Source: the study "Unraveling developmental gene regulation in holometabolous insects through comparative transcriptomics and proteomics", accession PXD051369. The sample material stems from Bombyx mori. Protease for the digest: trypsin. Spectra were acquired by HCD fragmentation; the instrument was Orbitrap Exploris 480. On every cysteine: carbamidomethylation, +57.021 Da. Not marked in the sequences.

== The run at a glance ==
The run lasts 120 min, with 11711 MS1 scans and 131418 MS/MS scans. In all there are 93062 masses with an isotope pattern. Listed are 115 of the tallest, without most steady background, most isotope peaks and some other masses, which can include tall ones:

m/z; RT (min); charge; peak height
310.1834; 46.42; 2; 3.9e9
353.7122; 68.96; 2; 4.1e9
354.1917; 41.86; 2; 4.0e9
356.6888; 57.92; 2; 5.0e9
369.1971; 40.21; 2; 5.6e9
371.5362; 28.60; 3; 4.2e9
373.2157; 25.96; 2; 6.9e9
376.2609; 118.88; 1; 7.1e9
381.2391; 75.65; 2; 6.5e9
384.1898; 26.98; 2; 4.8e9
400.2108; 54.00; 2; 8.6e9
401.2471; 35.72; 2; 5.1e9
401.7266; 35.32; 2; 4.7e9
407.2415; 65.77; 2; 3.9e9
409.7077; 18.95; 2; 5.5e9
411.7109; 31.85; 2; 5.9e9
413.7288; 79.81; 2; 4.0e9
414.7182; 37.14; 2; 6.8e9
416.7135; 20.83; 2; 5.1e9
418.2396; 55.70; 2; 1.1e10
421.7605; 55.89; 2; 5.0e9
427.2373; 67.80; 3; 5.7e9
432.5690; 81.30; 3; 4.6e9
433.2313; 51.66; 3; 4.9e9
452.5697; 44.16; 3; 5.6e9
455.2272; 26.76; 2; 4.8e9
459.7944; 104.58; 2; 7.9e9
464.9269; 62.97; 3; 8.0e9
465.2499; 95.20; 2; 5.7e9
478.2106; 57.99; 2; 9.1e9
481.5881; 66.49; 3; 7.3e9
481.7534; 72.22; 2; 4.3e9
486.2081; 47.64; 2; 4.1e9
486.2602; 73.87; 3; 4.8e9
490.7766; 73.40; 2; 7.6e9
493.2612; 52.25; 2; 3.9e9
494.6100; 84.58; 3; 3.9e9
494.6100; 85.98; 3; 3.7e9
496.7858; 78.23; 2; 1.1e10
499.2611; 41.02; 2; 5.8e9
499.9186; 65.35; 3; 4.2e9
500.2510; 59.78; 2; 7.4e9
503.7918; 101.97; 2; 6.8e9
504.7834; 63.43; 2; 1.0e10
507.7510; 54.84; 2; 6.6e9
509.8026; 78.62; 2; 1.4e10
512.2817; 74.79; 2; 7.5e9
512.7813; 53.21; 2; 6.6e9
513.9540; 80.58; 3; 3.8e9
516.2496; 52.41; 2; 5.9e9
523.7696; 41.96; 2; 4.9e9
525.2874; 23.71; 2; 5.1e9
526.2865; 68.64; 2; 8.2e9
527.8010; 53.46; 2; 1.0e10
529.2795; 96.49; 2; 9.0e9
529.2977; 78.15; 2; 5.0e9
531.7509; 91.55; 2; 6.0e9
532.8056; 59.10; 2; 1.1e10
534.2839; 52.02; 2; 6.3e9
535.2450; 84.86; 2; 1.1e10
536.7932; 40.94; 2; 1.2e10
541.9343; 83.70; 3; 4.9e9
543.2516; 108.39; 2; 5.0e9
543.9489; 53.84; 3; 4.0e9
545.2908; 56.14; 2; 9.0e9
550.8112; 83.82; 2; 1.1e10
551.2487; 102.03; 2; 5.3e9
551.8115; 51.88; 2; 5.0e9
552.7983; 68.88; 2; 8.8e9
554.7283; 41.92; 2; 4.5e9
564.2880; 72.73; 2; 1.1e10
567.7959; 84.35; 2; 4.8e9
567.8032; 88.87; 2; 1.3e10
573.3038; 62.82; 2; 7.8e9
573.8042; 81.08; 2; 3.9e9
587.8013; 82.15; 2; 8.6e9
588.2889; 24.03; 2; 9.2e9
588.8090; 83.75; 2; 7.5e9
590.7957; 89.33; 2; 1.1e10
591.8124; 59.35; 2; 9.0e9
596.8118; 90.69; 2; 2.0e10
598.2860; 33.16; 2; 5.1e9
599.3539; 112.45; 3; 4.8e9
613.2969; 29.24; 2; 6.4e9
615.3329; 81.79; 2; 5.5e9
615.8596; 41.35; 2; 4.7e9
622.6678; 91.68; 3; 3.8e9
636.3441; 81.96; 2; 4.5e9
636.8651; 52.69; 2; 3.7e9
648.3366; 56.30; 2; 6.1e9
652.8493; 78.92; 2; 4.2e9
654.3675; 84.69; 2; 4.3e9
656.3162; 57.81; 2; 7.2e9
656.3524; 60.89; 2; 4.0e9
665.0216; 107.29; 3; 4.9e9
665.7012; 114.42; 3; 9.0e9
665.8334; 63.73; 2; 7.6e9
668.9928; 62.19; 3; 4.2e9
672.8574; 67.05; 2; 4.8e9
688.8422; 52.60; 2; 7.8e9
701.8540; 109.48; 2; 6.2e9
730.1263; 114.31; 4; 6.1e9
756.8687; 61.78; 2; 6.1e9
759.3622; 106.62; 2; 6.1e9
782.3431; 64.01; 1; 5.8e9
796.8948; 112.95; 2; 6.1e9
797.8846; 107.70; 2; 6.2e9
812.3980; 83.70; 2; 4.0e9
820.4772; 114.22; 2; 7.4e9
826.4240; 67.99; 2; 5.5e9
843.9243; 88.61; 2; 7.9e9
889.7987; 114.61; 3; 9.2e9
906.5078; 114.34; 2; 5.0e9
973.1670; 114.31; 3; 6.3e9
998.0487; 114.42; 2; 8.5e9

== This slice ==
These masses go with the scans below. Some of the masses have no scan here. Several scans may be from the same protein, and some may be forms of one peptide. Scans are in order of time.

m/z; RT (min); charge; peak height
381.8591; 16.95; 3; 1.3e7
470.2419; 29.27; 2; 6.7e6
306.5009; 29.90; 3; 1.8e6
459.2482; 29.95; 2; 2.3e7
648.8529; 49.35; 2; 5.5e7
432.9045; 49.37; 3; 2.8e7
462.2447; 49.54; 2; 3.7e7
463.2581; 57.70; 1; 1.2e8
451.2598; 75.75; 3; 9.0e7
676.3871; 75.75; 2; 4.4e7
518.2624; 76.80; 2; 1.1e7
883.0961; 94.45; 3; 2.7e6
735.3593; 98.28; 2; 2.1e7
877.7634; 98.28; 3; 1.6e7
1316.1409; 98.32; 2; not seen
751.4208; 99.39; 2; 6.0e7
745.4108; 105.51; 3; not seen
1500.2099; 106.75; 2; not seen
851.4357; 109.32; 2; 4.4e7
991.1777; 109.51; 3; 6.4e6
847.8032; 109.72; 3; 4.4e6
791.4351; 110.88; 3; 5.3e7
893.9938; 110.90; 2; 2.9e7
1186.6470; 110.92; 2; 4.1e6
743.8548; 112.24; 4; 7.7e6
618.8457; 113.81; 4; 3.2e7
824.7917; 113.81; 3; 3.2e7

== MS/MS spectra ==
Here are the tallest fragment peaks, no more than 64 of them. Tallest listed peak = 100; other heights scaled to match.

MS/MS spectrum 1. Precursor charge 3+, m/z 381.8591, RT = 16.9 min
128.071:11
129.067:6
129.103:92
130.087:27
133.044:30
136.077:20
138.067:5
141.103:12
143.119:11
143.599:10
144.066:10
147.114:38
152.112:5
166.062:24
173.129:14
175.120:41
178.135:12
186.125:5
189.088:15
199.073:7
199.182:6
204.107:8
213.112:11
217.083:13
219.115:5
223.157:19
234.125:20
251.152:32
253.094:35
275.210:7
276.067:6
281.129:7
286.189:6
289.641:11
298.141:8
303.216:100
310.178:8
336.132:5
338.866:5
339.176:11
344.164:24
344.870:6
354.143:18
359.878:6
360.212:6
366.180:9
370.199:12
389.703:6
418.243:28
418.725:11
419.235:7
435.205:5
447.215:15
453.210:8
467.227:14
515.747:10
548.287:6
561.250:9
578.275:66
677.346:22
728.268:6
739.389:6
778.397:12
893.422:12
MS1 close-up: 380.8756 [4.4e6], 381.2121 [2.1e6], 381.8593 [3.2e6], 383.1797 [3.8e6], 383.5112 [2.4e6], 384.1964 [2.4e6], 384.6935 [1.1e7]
Peak annotations:
- imm(C(cam)), 133.044
- y2-NH3 2+, 143.599
- y2 2+, 152.112
- y1, 175.120
- int(DT-CO), 189.088
- int(DT-H2O), 199.073
- int(DT), 217.083
- a2, 223.157
- b2, 251.152
- int(HD), 253.094
- int(CD), 276.067
- y4-NH3 2+, 281.129
- y2-NH3, 286.189
- y4 2+, 289.641
- y2, 303.216
- int(HDT-H2O), 336.132
- y5 2+, 339.176
- y8 3+, 344.164
- int(HDT), 354.143
- b3, 366.180
- y6 2+, 389.703
- y3, 418.243
- y7 2+, 447.215
- int(HDTV), 453.210
- b4, 467.227
- y8 2+, 515.747
- b5-H2O, 548.287
- y4-NH3, 561.250
- y4, 578.275
- y5, 677.346
- y6, 778.397
- y7, 893.422
What it could be:
- LHDTVCDKR (99%)
Protein: B3/B4 tRNA-binding domain-containing protein (A0A8R1WIQ6)

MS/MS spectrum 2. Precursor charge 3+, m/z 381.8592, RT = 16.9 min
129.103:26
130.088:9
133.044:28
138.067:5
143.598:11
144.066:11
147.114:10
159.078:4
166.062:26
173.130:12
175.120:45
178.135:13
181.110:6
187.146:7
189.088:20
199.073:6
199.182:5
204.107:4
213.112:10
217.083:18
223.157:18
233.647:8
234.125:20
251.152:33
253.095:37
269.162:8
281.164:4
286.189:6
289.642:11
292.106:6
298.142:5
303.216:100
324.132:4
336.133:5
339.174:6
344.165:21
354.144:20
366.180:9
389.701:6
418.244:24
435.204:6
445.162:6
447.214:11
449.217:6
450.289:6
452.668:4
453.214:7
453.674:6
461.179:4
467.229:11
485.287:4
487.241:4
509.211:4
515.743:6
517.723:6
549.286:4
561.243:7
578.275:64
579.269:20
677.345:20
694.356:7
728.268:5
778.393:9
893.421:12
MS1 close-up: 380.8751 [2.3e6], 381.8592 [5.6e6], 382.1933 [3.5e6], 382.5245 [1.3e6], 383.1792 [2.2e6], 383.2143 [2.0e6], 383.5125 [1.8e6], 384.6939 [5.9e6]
The same precursor as scan 1 and at about the same time. Shared peaks include that scan's y5, y5 2+, y6, y6 2+, y7, y7 2+, y8 2+ and y8 3+.
Peak annotations:
- imm(C(cam)), 133.044
- y2-NH3 2+, 143.598
- y1, 175.120
- int(DT-CO), 189.088
- int(DT-H2O), 199.073
- int(DT), 217.083
- a2, 223.157
- b2, 251.152
- int(HD), 253.095
- y2-NH3, 286.189
- y4 2+, 289.642
- y2, 303.216
- int(HDT-H2O), 336.133
- y5 2+, 339.174
- y8 3+, 344.165
- int(HDT), 354.144
- b3, 366.180
- y6 2+, 389.701
- y3, 418.244
- y7 2+, 447.214
- b4-H2O, 449.217
- int(HDTV), 453.214
- b4, 467.229
- y8 2+, 515.743
- y4, 578.275
- y5, 677.345
- y6, 778.393
- y7, 893.421
What it could be:
- LHDTVCDKR (99%)
Protein: B3/B4 tRNA-binding domain-containing protein (A0A8R1WIQ6)

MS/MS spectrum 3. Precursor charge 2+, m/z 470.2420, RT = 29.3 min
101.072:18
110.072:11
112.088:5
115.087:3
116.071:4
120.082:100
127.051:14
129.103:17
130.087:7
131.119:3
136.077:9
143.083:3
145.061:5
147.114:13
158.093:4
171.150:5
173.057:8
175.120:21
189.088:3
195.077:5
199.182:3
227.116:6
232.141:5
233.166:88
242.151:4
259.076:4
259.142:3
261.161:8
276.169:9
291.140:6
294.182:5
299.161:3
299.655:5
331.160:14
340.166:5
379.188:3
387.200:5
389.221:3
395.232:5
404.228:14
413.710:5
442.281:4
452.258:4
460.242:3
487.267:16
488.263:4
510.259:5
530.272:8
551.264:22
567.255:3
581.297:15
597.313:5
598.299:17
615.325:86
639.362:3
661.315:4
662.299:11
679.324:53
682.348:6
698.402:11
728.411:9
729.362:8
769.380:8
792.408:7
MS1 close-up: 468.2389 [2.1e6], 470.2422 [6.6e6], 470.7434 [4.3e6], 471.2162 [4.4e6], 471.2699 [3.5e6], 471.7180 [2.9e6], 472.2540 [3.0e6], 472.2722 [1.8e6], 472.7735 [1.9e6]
Peak annotations:
- imm(Q), 101.072
- imm(R-NH3), 112.088
- imm(F), 120.082
- y1-NH3, 158.093
- y1, 175.120
- a2, 233.166
- int(IQ), 242.151
- y2-NH3, 259.142
- b2, 261.161
- y2, 276.169
- y5-H2O 2+, 331.160
- y5 2+, 340.166
- y3-NH3, 387.200
- b3, 389.221
- y3, 404.228
- y4-CH4SO, 487.267
- y4, 551.264
- y5-CH4SO, 615.325
- y5-H2O, 661.315
- y5-NH3, 662.299
- y5, 679.324
- y6-CH4SO, 728.411
- y6, 792.408
What it could be:
- FIQM(ox)QTR (99%)
Protein: B3/B4 tRNA-binding domain-containing protein (A0A8R1WIQ6)

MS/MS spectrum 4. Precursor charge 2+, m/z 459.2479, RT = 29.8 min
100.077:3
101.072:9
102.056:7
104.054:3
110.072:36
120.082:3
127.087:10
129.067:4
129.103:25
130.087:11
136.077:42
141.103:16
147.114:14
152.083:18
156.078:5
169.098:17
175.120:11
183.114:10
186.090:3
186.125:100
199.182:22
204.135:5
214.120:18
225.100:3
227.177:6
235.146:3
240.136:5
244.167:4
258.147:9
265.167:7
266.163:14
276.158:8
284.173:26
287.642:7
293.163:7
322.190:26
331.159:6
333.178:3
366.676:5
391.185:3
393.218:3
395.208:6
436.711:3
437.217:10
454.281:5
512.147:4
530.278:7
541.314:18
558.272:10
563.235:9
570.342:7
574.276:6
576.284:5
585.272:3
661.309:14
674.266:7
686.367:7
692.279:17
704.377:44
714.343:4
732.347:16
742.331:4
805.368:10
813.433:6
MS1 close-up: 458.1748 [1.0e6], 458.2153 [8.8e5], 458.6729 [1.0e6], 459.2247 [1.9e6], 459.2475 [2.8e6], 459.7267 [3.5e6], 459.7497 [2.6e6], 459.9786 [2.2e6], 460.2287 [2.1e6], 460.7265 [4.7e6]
Peak annotations:
- imm(H), 110.072
- y1-H2O, 129.103
- y1-NH3, 130.087
- imm(Y), 136.077
- y1, 147.114
- a2, 186.125
- b2, 214.120
- int(SGI-H2O), 240.136
- int(SGI), 258.147
- y2-H2O, 266.163
- y2, 284.173
- y7-H2O 2+, 393.218
- int(SGIH), 395.208
- y4, 454.281
- y5, 541.314
- y6-H2O, 686.367
- y6, 704.377
What it could be:
- NVYSGIHK (99%)
Protein: B3/B4 tRNA-binding domain-containing protein (A0A8R1WIQ6)

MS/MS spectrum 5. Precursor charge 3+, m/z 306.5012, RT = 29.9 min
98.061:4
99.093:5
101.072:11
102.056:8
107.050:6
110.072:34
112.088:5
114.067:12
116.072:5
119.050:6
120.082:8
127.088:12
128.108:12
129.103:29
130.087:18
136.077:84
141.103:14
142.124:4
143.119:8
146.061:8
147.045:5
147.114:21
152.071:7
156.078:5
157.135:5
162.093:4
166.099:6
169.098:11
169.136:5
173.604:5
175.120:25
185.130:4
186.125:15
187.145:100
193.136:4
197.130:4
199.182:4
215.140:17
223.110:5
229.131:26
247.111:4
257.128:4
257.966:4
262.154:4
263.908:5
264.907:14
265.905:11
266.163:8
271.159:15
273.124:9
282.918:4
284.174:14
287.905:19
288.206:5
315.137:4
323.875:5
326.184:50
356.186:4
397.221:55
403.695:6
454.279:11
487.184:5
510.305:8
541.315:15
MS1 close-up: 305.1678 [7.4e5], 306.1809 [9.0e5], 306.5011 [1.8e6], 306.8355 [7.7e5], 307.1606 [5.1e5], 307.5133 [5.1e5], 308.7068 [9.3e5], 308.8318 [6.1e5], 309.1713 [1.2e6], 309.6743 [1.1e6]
The same neutral mass as scan 4, at another charge and at about the same time. Shared peaks include that scan's y1, y2, y4 and y5.
Peak annotations:
- imm(H), 110.072
- y1-H2O, 129.103
- y1-NH3, 130.087
- imm(Y), 136.077
- y1, 147.114
- a2, 186.125
- y5-H2O 2+, 262.154
- y2-H2O, 266.163
- y5 2+, 271.159
- y2, 284.174
- y4, 454.279
- y5, 541.315
What it could be:
- NVYSGIHK (98%)
Protein: B3/B4 tRNA-binding domain-containing protein (A0A8R1WIQ6)

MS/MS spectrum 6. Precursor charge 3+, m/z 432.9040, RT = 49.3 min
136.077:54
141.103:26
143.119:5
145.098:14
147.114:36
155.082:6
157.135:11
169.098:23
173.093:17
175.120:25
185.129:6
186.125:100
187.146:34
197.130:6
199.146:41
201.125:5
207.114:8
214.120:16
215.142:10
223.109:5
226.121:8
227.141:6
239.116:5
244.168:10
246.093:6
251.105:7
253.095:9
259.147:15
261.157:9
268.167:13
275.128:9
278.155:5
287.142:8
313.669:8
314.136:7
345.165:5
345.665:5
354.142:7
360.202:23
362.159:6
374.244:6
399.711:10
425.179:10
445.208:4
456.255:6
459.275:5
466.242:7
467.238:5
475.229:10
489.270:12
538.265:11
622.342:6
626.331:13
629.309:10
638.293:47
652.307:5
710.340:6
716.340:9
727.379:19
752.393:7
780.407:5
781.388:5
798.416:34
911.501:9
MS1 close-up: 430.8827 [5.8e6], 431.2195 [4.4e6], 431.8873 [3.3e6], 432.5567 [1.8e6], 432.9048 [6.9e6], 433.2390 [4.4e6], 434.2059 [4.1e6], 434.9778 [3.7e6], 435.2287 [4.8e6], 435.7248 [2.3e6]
Peak annotations:
- y1, 147.114
- a2, 186.125
- b2, 214.120
- y2, 261.157
- y5 2+, 313.669
- int(THD), 354.142
- y3, 374.244
- y7 2+, 399.711
- int(ATHD), 425.179
- y8 2+, 456.255
- y4, 489.270
- y5, 626.331
- y6, 727.379
- y7-H2O, 780.407
- y7-NH3, 781.388
- y7, 798.416
- y8, 911.501
What it could be:
- NVATIATHDLNK (99%)
Protein: B3/B4 tRNA-binding domain-containing protein (A0A8R1WIQ6)

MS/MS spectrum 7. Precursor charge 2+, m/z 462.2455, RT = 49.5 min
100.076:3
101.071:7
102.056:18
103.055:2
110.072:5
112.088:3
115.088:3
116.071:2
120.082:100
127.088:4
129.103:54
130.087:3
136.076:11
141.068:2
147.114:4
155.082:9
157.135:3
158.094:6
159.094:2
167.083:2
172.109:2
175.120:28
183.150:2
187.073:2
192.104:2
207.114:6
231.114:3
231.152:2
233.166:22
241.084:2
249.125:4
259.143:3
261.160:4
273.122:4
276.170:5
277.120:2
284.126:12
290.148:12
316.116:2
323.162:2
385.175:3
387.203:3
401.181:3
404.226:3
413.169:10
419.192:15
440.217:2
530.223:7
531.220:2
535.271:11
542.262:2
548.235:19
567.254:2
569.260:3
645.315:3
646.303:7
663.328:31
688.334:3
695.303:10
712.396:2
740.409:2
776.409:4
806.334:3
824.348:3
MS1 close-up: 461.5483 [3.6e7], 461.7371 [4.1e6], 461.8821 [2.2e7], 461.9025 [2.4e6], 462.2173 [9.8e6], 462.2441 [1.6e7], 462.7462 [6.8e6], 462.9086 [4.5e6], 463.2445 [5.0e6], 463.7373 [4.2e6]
Relative to scan 3, the neutral mass is about 15.99 Da lighter. The peaks in common include that scan's b2, y1, y2 and y3. Moved by the same mass: that scan's y4 to 535.271, y5 to 663.328, y6 to 776.409.
Peak annotations:
- imm(Q), 101.071
- imm(R-NH3), 112.088
- imm(F), 120.082
- y1-NH3, 158.094
- y1, 175.120
- a2, 233.166
- y2-NH3, 259.143
- b2, 261.160
- y2, 276.170
- y5-H2O 2+, 323.162
- y3-NH3, 387.203
- y3, 404.226
- y4, 535.271
- y5-H2O, 645.315
- y5-NH3, 646.303
- y5, 663.328
- y6, 776.409
What it could be:
- FIQMQTR (99%)
Protein: B3/B4 tRNA-binding domain-containing protein (A0A8R1WIQ6)
Looks chimeric with: FKPGEEFEEDR/3 at m/z 461.55, with y2 290.148, y3 419.192, y4 548.235, b6 688.334, y5 695.303, y6 824.348

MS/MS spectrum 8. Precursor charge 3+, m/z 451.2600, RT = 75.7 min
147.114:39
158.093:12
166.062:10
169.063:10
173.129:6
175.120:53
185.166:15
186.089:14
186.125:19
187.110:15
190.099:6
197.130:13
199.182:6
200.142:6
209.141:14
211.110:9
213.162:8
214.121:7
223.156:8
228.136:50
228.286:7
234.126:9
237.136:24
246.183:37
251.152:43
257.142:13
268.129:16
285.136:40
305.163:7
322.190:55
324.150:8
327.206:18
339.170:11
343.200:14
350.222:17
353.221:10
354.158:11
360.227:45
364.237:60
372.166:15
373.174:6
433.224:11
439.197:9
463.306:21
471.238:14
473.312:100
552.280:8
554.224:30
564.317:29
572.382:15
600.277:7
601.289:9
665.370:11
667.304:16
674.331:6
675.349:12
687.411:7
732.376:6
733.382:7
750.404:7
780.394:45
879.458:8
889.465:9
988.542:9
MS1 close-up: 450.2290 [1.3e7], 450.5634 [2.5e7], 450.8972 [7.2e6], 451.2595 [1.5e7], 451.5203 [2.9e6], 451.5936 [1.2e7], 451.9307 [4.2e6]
Peak annotations:
- y1, 147.114
- a2, 199.182
- y2, 246.183
- int(VLN), 327.206
- y3-NH3, 343.200
- int(LHV), 350.222
- y3, 360.227
- b3, 364.237
- int(HVSD), 439.197
- b4, 463.306
- y4, 473.312
- y5, 572.382
- b6, 665.370
- y6, 687.411
- b7, 780.394
- b8, 879.458
- y8, 889.465
- y9, 988.542
What it could be:
- ILHVSDDVLNVK (95%)
Protein: B3/B4 tRNA-binding domain-containing protein (A0A8R1WIQ6)

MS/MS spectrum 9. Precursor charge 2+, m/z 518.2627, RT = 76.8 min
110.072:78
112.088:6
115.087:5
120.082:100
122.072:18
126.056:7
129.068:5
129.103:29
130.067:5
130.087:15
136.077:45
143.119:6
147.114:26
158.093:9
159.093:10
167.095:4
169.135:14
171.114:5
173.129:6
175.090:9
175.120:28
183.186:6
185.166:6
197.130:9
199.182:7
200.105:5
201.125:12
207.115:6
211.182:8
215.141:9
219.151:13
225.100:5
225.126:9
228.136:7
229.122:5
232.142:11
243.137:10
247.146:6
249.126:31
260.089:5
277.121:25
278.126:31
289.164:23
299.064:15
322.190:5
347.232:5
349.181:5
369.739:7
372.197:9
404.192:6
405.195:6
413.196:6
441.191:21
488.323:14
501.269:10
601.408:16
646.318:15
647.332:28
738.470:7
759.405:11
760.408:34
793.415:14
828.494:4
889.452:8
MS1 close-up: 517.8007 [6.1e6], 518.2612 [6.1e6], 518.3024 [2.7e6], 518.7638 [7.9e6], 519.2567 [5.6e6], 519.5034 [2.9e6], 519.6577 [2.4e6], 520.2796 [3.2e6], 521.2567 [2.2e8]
Peak annotations: -
What it could be: no peptide assigned

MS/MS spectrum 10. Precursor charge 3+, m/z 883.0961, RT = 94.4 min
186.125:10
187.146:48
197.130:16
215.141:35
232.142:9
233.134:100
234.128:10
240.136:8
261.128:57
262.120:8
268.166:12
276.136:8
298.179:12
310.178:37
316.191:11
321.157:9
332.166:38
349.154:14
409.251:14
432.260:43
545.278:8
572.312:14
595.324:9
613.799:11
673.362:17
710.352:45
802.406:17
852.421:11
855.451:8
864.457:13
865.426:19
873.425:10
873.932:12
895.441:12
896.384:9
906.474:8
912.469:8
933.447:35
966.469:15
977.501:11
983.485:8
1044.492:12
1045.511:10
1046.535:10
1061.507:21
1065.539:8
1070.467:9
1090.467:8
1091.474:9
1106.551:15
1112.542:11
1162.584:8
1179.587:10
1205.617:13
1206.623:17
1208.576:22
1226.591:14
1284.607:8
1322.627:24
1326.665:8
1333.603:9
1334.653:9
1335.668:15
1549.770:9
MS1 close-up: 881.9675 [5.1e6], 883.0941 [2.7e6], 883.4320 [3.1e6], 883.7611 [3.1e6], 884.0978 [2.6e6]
Peak annotations:
- b2-CH4SO, 197.130
- a2, 233.134
- b2, 261.128
- int(NF), 262.120
- b3-CH4SO, 268.166
- int(FQ), 276.136
- y2, 310.178
- b3, 332.166
- y3, 409.251
- y4, 572.312
- b12 2+, 613.799
- y5, 673.362
- y6, 802.406
- b8, 855.451
- b9, 912.469
- y7, 933.447
- y8-NH3, 1044.492
- y8, 1061.507
- b11, 1112.542
- y9, 1208.576
- b12, 1226.591
- y10, 1322.627
What it could be:
- M(ox)LAATTHLGAENVNFQMETYVYK (99%)
Protein: Small ribosomal subunit protein uS2 (Q5UAP4)

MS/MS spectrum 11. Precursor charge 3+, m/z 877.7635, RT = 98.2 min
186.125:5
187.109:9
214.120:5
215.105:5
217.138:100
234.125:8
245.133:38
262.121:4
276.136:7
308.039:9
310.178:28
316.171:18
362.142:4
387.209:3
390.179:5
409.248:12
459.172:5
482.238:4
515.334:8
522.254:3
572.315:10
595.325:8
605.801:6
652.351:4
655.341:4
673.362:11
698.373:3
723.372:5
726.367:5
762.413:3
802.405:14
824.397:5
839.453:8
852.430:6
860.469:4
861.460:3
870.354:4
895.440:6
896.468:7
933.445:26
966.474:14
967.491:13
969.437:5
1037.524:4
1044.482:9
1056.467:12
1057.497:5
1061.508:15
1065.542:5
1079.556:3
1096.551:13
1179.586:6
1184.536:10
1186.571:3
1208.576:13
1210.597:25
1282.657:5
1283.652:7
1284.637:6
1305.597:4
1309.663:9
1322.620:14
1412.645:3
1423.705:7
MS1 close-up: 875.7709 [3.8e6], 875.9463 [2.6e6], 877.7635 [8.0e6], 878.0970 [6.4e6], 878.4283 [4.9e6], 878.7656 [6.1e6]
Compared with scan 10, this peptide measures about 16.00 Da lighter. Shared peaks include that scan's y3, y4, y5, y6, y7, y8, y9 and y10. Moved by the same mass: scan 10's b2 to 245.133, b3 to 316.171, b8 to 839.453, b9 to 896.468, b11 to 1096.551.
Peak annotations:
- int(NV-CO), 186.125
- int(NV), 214.120
- a2, 217.138
- int(NF-CO), 234.125
- b2, 245.133
- int(NF), 262.121
- int(FQ), 276.136
- y2, 310.178
- b3, 316.171
- int(MET), 362.142
- b4, 387.209
- int(NFQ), 390.179
- y3, 409.248
- y8-H2O 2+, 522.254
- y4, 572.315
- b12 2+, 605.801
- b13 2+, 655.341
- y5, 673.362
- a7, 698.373
- b7, 726.367
- y6, 802.405
- b8, 839.453
- b9, 896.468
- y7, 933.445
- y8-NH3, 1044.482
- y8, 1061.508
- b11, 1096.551
- y9, 1208.576
- b12, 1210.597
- y10-NH3, 1305.597
- b13, 1309.663
- y10, 1322.620
- b14, 1423.705
What it could be:
- MLAATTHLGAENVNFQMETYVYK (99%)
Protein: Small ribosomal subunit protein uS2 (Q5UAP4)

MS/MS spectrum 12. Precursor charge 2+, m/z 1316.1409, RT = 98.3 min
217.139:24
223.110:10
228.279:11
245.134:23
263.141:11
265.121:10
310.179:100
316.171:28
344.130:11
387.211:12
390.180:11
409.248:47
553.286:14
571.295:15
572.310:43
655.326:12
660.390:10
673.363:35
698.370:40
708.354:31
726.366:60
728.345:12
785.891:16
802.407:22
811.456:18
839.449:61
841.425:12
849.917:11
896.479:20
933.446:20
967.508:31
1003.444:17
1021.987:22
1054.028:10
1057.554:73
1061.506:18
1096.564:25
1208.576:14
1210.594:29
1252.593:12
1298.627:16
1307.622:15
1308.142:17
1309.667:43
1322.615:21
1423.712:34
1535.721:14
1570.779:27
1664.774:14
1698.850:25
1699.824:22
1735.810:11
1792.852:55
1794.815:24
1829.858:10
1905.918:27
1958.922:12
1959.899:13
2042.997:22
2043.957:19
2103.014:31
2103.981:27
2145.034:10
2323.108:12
Same neutral mass as scan 11, at another charge and at about the same time. Recurring here: that scan's y3, y4, y5, y6, y7, y8, y9 and y10.
Peak annotations:
- a2, 217.139
- b2, 245.134
- int(YV), 263.141
- int(TY), 265.121
- y2, 310.179
- b3, 316.171
- b4, 387.211
- int(NFQ), 390.180
- y3, 409.248
- b6-H2O, 571.295
- y4, 572.310
- y5, 673.363
- a7, 698.370
- b7-H2O, 708.354
- b7, 726.366
- b15 2+, 785.891
- y6, 802.407
- a8, 811.456
- b8, 839.449
- b16 2+, 849.917
- b9, 896.479
- y7, 933.446
- b10, 967.508
- y17 2+, 1021.987
- y8, 1061.506
- b11, 1096.564
- y9, 1208.576
- b12, 1210.594
- parent-NH3 2+, 1307.622
- b13, 1309.667
- y10, 1322.615
- b14, 1423.712
- y12, 1535.721
- b15, 1570.779
- y13, 1664.774
- b16, 1698.850
- y14, 1735.810
- y15, 1792.852
- b17, 1829.858
- y16, 1905.918
- b18, 1958.922
- y17, 2042.997
What it could be:
- MLAATTHLGAENVNFQMETYVYK (99%)
Protein: Small ribosomal subunit protein uS2 (Q5UAP4)

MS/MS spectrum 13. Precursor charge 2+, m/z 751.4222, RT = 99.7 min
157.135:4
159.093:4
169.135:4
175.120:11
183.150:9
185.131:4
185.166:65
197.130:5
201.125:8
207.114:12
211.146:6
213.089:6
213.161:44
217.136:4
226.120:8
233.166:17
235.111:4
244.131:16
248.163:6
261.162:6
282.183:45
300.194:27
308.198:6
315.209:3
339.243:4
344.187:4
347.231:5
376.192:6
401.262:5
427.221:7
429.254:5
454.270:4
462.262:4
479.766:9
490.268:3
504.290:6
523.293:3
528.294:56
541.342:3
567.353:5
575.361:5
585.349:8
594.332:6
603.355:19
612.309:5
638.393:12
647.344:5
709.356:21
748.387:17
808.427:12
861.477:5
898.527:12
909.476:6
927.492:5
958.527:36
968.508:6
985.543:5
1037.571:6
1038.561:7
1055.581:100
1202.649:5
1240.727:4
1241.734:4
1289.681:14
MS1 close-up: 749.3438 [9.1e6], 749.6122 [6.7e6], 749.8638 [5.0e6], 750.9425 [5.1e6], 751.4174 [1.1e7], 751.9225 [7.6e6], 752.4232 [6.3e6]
Peak annotations:
- int(PI-CO), 183.150
- a2, 185.166
- int(IS), 201.125
- int(SF-CO), 207.114
- int(PI), 211.146
- b2, 213.161
- int(SF), 235.111
- y2, 248.163
- b3-H2O, 282.183
- b3, 300.194
- int(PPI), 308.198
- y3, 347.231
- b4-H2O, 429.254
- y4, 462.262
- y9 2+, 479.766
- int(PPITN), 523.293
- y10 2+, 528.294
- int(PPITNA), 594.332
- y6, 647.344
- y7, 748.387
- y8, 861.477
- y9, 958.527
- y10-H2O, 1037.571
- y10-NH3, 1038.561
- y10, 1055.581
- y11, 1202.649
- y12, 1289.681
What it could be:
- VISFPPITNADVTK (99%)
Protein: B3/B4 tRNA-binding domain-containing protein (A0A8R1WIQ6)

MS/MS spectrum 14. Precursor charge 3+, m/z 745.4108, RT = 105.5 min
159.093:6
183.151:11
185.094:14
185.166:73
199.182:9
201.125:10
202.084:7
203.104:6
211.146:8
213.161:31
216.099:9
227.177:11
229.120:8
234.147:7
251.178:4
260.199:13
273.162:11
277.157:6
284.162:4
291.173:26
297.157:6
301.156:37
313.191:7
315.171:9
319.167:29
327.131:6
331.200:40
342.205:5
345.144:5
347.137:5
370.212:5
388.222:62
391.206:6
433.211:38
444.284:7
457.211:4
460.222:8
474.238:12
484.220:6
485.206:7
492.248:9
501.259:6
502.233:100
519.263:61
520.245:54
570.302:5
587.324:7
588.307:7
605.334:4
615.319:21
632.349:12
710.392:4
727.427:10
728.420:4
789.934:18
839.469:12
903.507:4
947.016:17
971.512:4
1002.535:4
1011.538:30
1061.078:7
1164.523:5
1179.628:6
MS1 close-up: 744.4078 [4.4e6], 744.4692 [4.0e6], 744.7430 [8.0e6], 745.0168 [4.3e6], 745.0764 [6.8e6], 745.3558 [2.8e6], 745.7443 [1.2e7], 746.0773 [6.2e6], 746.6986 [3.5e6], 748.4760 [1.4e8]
Peak annotations:
- a2, 185.166
- b2, 213.161
- y2, 260.199
- int(SQV-H2O), 297.157
- int(SQV), 315.171
- int(ESQ-H2O), 327.131
- b3, 342.205
- int(ESQ), 345.144
- y13 2+, 789.934
- y14 2+, 839.469
- y15 2+, 903.507
- y16 2+, 947.016
- y17-H2O 2+, 1002.535
- y17 2+, 1011.538
- y18 2+, 1061.078
- y9, 1179.628
What it could be:
- IVESQVGSVRPYILCCIIK (90%)
Protein: B3/B4 tRNA-binding domain-containing protein (A0A8R1WIQ6)

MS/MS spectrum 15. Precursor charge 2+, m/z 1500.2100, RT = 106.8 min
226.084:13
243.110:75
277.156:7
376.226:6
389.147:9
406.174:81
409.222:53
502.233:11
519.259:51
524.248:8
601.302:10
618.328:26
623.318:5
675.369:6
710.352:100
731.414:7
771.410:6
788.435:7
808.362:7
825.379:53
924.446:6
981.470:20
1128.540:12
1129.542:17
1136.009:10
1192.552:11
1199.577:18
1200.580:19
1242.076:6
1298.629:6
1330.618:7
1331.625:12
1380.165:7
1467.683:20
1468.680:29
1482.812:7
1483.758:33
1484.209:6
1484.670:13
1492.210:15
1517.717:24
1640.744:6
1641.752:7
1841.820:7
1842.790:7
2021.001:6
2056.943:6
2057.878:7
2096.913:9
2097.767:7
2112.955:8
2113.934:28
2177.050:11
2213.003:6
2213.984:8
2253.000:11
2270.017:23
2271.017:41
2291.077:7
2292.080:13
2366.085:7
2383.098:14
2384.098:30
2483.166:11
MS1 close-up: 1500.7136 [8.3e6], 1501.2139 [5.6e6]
Peak annotations: -
What it could be: no reliable match

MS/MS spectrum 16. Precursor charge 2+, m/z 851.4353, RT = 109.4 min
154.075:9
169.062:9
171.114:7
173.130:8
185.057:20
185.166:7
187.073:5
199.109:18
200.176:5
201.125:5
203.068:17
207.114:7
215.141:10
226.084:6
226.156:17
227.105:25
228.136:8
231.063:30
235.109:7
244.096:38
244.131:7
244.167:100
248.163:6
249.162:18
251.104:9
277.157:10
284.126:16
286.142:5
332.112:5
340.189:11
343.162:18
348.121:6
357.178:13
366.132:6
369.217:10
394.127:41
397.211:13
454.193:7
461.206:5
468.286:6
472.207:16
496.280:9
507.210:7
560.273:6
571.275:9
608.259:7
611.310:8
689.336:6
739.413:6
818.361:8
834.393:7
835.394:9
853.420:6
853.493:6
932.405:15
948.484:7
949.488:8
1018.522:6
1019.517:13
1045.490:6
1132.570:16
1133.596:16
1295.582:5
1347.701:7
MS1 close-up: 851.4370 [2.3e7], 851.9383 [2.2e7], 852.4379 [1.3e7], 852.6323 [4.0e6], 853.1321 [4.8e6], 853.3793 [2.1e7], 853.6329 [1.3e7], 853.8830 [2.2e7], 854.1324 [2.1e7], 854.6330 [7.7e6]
Peak annotations:
- b2-H2O, 169.062
- b2, 187.073
- b3-H2O, 226.084
- b3, 244.096
- y2, 248.163
- b4, 357.178
- b5-H2O, 454.193
- b5, 472.207
- b6, 571.275
- y7, 834.393
- y9, 1018.522
What it could be:
- (ac)-SGGLDVLALNEEDVTK (99%)
Protein: Small ribosomal subunit protein uS2 (Q5UAP4)

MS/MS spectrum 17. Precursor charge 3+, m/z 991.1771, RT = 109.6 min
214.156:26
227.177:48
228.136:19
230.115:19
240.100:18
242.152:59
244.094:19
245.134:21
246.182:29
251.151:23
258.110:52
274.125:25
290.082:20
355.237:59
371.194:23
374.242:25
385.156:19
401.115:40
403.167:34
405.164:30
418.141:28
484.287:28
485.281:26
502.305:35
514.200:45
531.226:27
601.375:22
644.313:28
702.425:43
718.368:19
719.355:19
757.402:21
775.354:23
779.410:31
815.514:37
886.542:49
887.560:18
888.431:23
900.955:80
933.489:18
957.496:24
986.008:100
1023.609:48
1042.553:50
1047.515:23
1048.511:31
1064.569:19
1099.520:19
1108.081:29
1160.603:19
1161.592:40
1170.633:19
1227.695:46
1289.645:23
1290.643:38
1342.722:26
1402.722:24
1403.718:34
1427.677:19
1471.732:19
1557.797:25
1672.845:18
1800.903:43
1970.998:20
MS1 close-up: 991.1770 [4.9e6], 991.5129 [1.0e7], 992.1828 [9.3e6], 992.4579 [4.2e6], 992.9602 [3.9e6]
Peak annotations:
- int(LQ-CO), 214.156
- b2, 227.177
- int(VQ), 228.136
- int(QE-CO), 230.115
- int(QE-H2O), 240.100
- int(LQ), 242.152
- int(QD), 244.094
- int(LM), 245.134
- y2, 246.182
- int(QE), 258.110
- int(CL), 274.125
- int(EC), 290.082
- b3, 355.237
- int(LQE), 371.194
- y3, 374.242
- int(ECL-H2O), 385.156
- int(ECL), 403.167
- int(CLM), 405.164
- int(QEC), 418.141
- b4, 484.287
- y4-NH3, 485.281
- y4, 502.305
- int(LQEC), 531.226
- y5, 601.375
- b5, 644.313
- y6, 702.425
- b6, 757.402
- y14 2+, 779.410
- y7, 815.514
- y8, 886.542
- b7, 888.431
- y17 2+, 900.955
- y18 2+, 957.496
- y19 2+, 986.008
- y9, 1023.609
- y20 2+, 1042.553
- y21 2+, 1108.081
- y11, 1227.695
- b24-H2O 2+, 1290.643
- y12, 1342.722
- y14, 1557.797
- y15, 1672.845
- y17, 1800.903
- y19, 1970.998
What it could be:
- ILQECLMLGIGADSQDGFHALTVQQVK (99%)
Protein: B3/B4 tRNA-binding domain-containing protein (A0A8R1WIQ6)

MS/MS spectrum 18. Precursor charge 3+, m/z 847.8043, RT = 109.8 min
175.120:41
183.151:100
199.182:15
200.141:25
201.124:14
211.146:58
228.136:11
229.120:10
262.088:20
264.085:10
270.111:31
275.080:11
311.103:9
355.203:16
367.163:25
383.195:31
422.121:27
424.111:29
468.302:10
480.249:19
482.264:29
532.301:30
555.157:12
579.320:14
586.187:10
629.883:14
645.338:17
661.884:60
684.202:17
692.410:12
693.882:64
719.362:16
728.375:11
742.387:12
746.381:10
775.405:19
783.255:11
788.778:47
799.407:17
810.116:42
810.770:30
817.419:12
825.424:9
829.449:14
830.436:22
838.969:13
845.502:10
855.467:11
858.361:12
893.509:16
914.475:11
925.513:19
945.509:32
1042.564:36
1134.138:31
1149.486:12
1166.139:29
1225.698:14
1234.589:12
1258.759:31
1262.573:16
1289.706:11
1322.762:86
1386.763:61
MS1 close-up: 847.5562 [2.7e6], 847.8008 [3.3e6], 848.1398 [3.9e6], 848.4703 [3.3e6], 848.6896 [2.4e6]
Peak annotations:
- y1, 175.120
- a2, 183.151
- b2, 211.146
- int(PGD), 270.111
- int(PPGD), 367.163
- int(PGDL), 383.195
- b5, 480.249
- int(PGDLV), 482.264
- y4, 532.301
- int(PPGDLV), 579.320
- int(PSM(ox)LSL), 645.338
- y12-CH4SO 2+, 661.884
- b7, 692.410
- y12 2+, 693.882
- y22 3+, 810.116
- y7, 845.502
- b8, 855.467
- y16-CH4SO 2+, 893.509
- y16 2+, 925.513
- y21-CH4SO 2+, 1134.138
- y21 2+, 1166.139
- y11, 1289.706
- y12-CH4SO, 1322.762
- y12, 1386.763
What it could be:
- LPPGDLVYTAKPPSM(ox)LSLIPLM(ox)R (90%)
Protein: B3/B4 tRNA-binding domain-containing protein (A0A8R1WIQ6)

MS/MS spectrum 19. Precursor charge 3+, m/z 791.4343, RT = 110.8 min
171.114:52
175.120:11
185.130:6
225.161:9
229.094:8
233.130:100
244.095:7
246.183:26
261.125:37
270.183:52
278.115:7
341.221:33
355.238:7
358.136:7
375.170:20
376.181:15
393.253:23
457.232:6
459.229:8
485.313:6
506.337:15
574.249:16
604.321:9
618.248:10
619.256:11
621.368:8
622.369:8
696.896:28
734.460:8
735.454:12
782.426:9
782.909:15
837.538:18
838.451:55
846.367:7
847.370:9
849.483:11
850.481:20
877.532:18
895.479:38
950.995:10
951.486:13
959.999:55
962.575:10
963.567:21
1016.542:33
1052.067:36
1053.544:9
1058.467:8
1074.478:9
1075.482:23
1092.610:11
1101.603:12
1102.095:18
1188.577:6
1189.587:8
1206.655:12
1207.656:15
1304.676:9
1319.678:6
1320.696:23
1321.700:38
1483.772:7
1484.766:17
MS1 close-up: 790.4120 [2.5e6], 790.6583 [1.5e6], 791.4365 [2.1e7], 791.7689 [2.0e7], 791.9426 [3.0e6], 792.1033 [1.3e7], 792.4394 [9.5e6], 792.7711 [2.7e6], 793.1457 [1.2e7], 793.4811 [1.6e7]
Peak annotations:
- b2, 171.114
- y1, 175.120
- b3, 270.183
- b4, 341.221
- y5, 604.321
- y12 2+, 696.896
- y15 2+, 838.451
- y16 2+, 895.479
- y17-H2O 2+, 950.995
- y17-NH3 2+, 951.486
- y17 2+, 959.999
- y18 2+, 1016.542
- y19 2+, 1052.067
- y20 2+, 1101.603
- y20 2+ isotope, 1102.095
What it could be:
- AVVAIENPADVFVISSRPFGQR (90%)
Protein: Small ribosomal subunit protein uS2 (Q5UAP4)

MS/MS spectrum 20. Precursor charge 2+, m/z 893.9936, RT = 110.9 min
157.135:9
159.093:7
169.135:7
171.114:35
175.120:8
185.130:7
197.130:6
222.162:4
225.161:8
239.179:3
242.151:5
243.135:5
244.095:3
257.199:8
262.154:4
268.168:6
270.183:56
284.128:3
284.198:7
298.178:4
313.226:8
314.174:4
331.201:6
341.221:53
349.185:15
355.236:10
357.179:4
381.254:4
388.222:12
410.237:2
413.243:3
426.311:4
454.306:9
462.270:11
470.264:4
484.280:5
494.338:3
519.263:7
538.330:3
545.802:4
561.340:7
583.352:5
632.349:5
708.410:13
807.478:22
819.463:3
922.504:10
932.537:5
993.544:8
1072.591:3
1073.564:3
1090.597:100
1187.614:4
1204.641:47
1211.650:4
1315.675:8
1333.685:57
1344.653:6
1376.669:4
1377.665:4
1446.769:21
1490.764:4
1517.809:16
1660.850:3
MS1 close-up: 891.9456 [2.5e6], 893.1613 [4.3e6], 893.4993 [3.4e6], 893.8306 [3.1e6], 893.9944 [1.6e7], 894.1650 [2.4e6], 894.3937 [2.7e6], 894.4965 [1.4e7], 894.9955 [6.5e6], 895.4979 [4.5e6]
Against scan 19, the neutral mass is about 585.31 Da lighter. Recurring here: scan 19's b2, b3, b4 and y1. Shifted by that mass, divided by the ion's charge: scan 19's y15 2+ to 545.802 (y10 2+ here).
Peak annotations:
- int(AI-CO), 157.135
- b2, 171.114
- y1, 175.120
- int(AI), 185.130
- int(IE), 243.135
- int(EN), 244.095
- y2, 262.154
- b3, 270.183
- int(PAD), 284.128
- int(VAI), 284.198
- a4, 313.226
- int(AIE), 314.174
- b4, 341.221
- y3, 349.185
- int(IEN), 357.179
- int(VAIE), 413.243
- a5, 426.311
- b5, 454.306
- y4, 462.270
- y10 2+, 545.802
- y5, 561.340
- b6, 583.352
- y6, 708.410
- y7, 807.478
- y8, 922.504
- y9, 993.544
- y10-H2O, 1072.591
- y10-NH3, 1073.564
- y10, 1090.597
- y11-NH3, 1187.614
- y11, 1204.641
- y12-H2O, 1315.675
- y12, 1333.685
- y13, 1446.769
- y14, 1517.809
What it could be:
- AVVAIENPADVFVISSR (99%)
Protein: Small ribosomal subunit protein uS2 (Q5UAP4)

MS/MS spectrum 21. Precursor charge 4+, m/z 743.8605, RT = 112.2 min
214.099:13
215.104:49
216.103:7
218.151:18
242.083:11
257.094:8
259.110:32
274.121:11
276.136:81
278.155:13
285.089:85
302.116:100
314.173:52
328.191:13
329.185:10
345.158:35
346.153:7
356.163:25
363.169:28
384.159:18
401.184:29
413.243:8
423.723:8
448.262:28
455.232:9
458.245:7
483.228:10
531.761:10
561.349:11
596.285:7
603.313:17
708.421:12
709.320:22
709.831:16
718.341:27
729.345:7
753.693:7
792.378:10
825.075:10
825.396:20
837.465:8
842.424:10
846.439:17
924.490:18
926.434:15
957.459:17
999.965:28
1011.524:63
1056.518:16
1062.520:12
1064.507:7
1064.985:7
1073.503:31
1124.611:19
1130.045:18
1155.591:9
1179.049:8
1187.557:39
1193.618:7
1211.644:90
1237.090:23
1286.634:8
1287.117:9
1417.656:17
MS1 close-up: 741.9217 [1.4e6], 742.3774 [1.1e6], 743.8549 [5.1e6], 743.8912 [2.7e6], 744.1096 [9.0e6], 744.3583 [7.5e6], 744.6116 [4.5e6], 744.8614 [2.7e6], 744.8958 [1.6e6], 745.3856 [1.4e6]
Peak annotations:
- y2, 218.151
- a2, 274.121
- b2, 302.116
- int(DVV), 314.173
- int(VDL), 328.191
- y3-NH3, 329.185
- b3, 401.184
- int(DVVV), 413.243
- y7 2+, 423.723
- y9 2+, 531.761
- y10 2+, 596.285
- y5, 603.313
- y12 2+, 709.320
- y6, 718.341
- y18 3+, 753.693
- y20 3+, 825.075
- y7, 846.439
- y15 2+, 926.434
- y8-H2O, 957.459
- y16 2+, 999.965
- y9, 1062.520
- y17-H2O 2+, 1064.507
- y17-NH3 2+, 1064.985
- y17 2+, 1073.503
- y18 2+, 1130.045
- y19-NH3 2+, 1179.049
- y19 2+, 1187.557
- y20 2+, 1237.090
- y21 2+, 1286.634
- y12, 1417.656
What it could be:
- WDVVVDLFFYRDPEESEKDEQQAK (99%)
Protein: a variant or close relative of Small ribosomal subunit protein uS2 (Q5UAP4)

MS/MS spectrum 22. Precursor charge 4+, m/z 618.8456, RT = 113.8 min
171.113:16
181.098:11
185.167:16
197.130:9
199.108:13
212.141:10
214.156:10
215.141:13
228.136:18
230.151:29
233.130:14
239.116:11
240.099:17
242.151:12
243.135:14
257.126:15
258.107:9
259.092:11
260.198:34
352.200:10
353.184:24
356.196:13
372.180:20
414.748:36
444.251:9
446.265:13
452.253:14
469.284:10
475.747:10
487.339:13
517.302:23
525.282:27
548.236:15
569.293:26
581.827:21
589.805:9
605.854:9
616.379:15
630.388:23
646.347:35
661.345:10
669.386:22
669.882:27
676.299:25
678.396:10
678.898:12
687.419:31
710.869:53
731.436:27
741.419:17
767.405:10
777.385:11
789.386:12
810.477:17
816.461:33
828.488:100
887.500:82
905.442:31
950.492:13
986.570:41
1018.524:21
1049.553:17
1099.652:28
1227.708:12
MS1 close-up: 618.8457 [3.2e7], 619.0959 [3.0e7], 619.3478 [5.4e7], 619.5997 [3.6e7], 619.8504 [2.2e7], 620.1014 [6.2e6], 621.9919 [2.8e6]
Peak annotations:
- b2-H2O, 212.141
- b2, 230.151
- int(VQQ), 356.196
- y8 2+, 444.251
- y4, 487.339
- int(PYTGE), 548.236
- y5, 616.379
- y12-H2O 2+, 669.386
- y12-NH3 2+, 669.882
- int(PYTGEQ), 676.299
- y12 2+, 678.396
- y12 2+ isotope, 678.898
- y6, 687.419
- b7, 777.385
- y7, 816.461
- y8, 887.500
- b8, 905.442
- y9, 986.570
- b9, 1018.524
- y10, 1099.652
- y11, 1227.708
What it could be:
- TKPYTGEQLVQQLVAEAEALRK (99%)
Protein: B3/B4 tRNA-binding domain-containing protein (A0A8R1WIQ6)

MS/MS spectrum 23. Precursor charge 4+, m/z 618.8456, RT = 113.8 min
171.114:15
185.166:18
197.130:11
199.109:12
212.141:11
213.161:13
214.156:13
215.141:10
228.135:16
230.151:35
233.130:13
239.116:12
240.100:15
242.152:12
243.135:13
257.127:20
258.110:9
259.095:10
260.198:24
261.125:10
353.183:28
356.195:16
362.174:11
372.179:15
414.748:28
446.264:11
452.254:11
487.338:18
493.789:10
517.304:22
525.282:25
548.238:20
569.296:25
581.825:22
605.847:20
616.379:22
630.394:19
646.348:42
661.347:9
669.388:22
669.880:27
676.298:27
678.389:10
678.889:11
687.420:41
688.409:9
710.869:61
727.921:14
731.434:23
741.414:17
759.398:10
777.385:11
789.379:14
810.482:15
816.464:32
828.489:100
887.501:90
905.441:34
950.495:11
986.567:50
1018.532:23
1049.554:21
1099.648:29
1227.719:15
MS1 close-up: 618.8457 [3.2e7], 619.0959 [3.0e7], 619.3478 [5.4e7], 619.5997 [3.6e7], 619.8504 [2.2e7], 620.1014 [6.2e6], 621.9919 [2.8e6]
The same precursor as scan 22 and at about the same time. The peaks in common include that scan's y5, y6, y7, y8, y9, y10, y11 and y12 2+.
Peak annotations:
- b2-H2O, 212.141
- b2, 230.151
- int(VQQ), 356.195
- int(PYT), 362.174
- y4, 487.338
- y9 2+, 493.789
- int(PYTGE), 548.238
- y11-NH3 2+, 605.847
- y5, 616.379
- y12-H2O 2+, 669.388
- y12-NH3 2+, 669.880
- int(PYTGEQ), 676.298
- y12 2+, 678.389
- y12 2+ isotope, 678.889
- y6, 687.420
- y13 2+, 727.921
- b7, 777.385
- y7, 816.464
- y8, 887.501
- b8, 905.441
- y9, 986.567
- b9, 1018.532
- y10, 1099.648
- y11, 1227.719
What it could be:
- TKPYTGEQLVQQLVAEAEALRK (99%)
Protein: B3/B4 tRNA-binding domain-containing protein (A0A8R1WIQ6)

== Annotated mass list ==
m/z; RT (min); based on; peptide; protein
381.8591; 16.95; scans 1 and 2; LHDTVCDKR; B3/B4 tRNA-binding domain-containing protein (A0A8R1WIQ6)
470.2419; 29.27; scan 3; FIQM(ox)QTR; B3/B4 tRNA-binding domain-containing protein (A0A8R1WIQ6)
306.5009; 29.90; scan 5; NVYSGIHK; B3/B4 tRNA-binding domain-containing protein (A0A8R1WIQ6)
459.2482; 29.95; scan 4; NVYSGIHK; B3/B4 tRNA-binding domain-containing protein (A0A8R1WIQ6)
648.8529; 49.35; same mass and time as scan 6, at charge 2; NVATIATHDLNK; B3/B4 tRNA-binding domain-containing protein (A0A8R1WIQ6)
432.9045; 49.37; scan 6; NVATIATHDLNK; B3/B4 tRNA-binding domain-containing protein (A0A8R1WIQ6)
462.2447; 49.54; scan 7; FIQMQTR; B3/B4 tRNA-binding domain-containing protein (A0A8R1WIQ6)
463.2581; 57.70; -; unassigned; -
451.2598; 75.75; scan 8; ILHVSDDVLNVK; B3/B4 tRNA-binding domain-containing protein (A0A8R1WIQ6)
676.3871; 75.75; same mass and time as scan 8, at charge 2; ILHVSDDVLNVK; B3/B4 tRNA-binding domain-containing protein (A0A8R1WIQ6)
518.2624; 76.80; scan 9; unassigned; -
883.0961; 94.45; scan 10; M(ox)LAATTHLGAENVNFQMETYVYK; Small ribosomal subunit protein uS2 (Q5UAP4)
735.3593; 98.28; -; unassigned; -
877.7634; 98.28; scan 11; MLAATTHLGAENVNFQMETYVYK; Small ribosomal subunit protein uS2 (Q5UAP4)
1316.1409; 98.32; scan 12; MLAATTHLGAENVNFQMETYVYK; Small ribosomal subunit protein uS2 (Q5UAP4)
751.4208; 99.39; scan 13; VISFPPITNADVTK; B3/B4 tRNA-binding domain-containing protein (A0A8R1WIQ6)
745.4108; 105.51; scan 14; IVESQVGSVRPYILCCIIK; B3/B4 tRNA-binding domain-containing protein (A0A8R1WIQ6)
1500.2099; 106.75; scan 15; unassigned; -
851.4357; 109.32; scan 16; (ac)-SGGLDVLALNEEDVTK; Small ribosomal subunit protein uS2 (Q5UAP4)
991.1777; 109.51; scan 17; ILQECLMLGIGADSQDGFHALTVQQVK; B3/B4 tRNA-binding domain-containing protein (A0A8R1WIQ6)
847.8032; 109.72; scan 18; LPPGDLVYTAKPPSM(ox)LSLIPLM(ox)R; B3/B4 tRNA-binding domain-containing protein (A0A8R1WIQ6)
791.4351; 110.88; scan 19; AVVAIENPADVFVISSRPFGQR; Small ribosomal subunit protein uS2 (Q5UAP4)
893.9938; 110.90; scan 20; AVVAIENPADVFVISSR; Small ribosomal subunit protein uS2 (Q5UAP4)
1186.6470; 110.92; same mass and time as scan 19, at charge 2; AVVAIENPADVFVISSRPFGQR; Small ribosomal subunit protein uS2 (Q5UAP4)
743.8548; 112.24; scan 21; WDVVVDLFFYRDPEESEKDEQQAK; a variant or close relative of Small ribosomal subunit protein uS2 (Q5UAP4)
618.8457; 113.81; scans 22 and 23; TKPYTGEQLVQQLVAEAEALRK; B3/B4 tRNA-binding domain-containing protein (A0A8R1WIQ6)
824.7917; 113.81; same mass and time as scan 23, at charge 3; TKPYTGEQLVQQLVAEAEALRK; B3/B4 tRNA-binding domain-containing protein (A0A8R1WIQ6)

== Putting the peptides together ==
- Scans 1, 2, 3, 4, 5, 6, 7, 8, 13, 14, 17, 18, 22 and 23: 10 peptides of B3/B4 tRNA-binding domain-containing protein (A0A8R1WIQ6). These scans cover residues 278-308, 320-392, 397-404, 425-438 and 466-492 of its 525 residues.
- Scans 10, 11, 12, 16, 19, 20 and 21: 5 peptides of Small ribosomal subunit protein uS2 (Q5UAP4) or of its close relatives.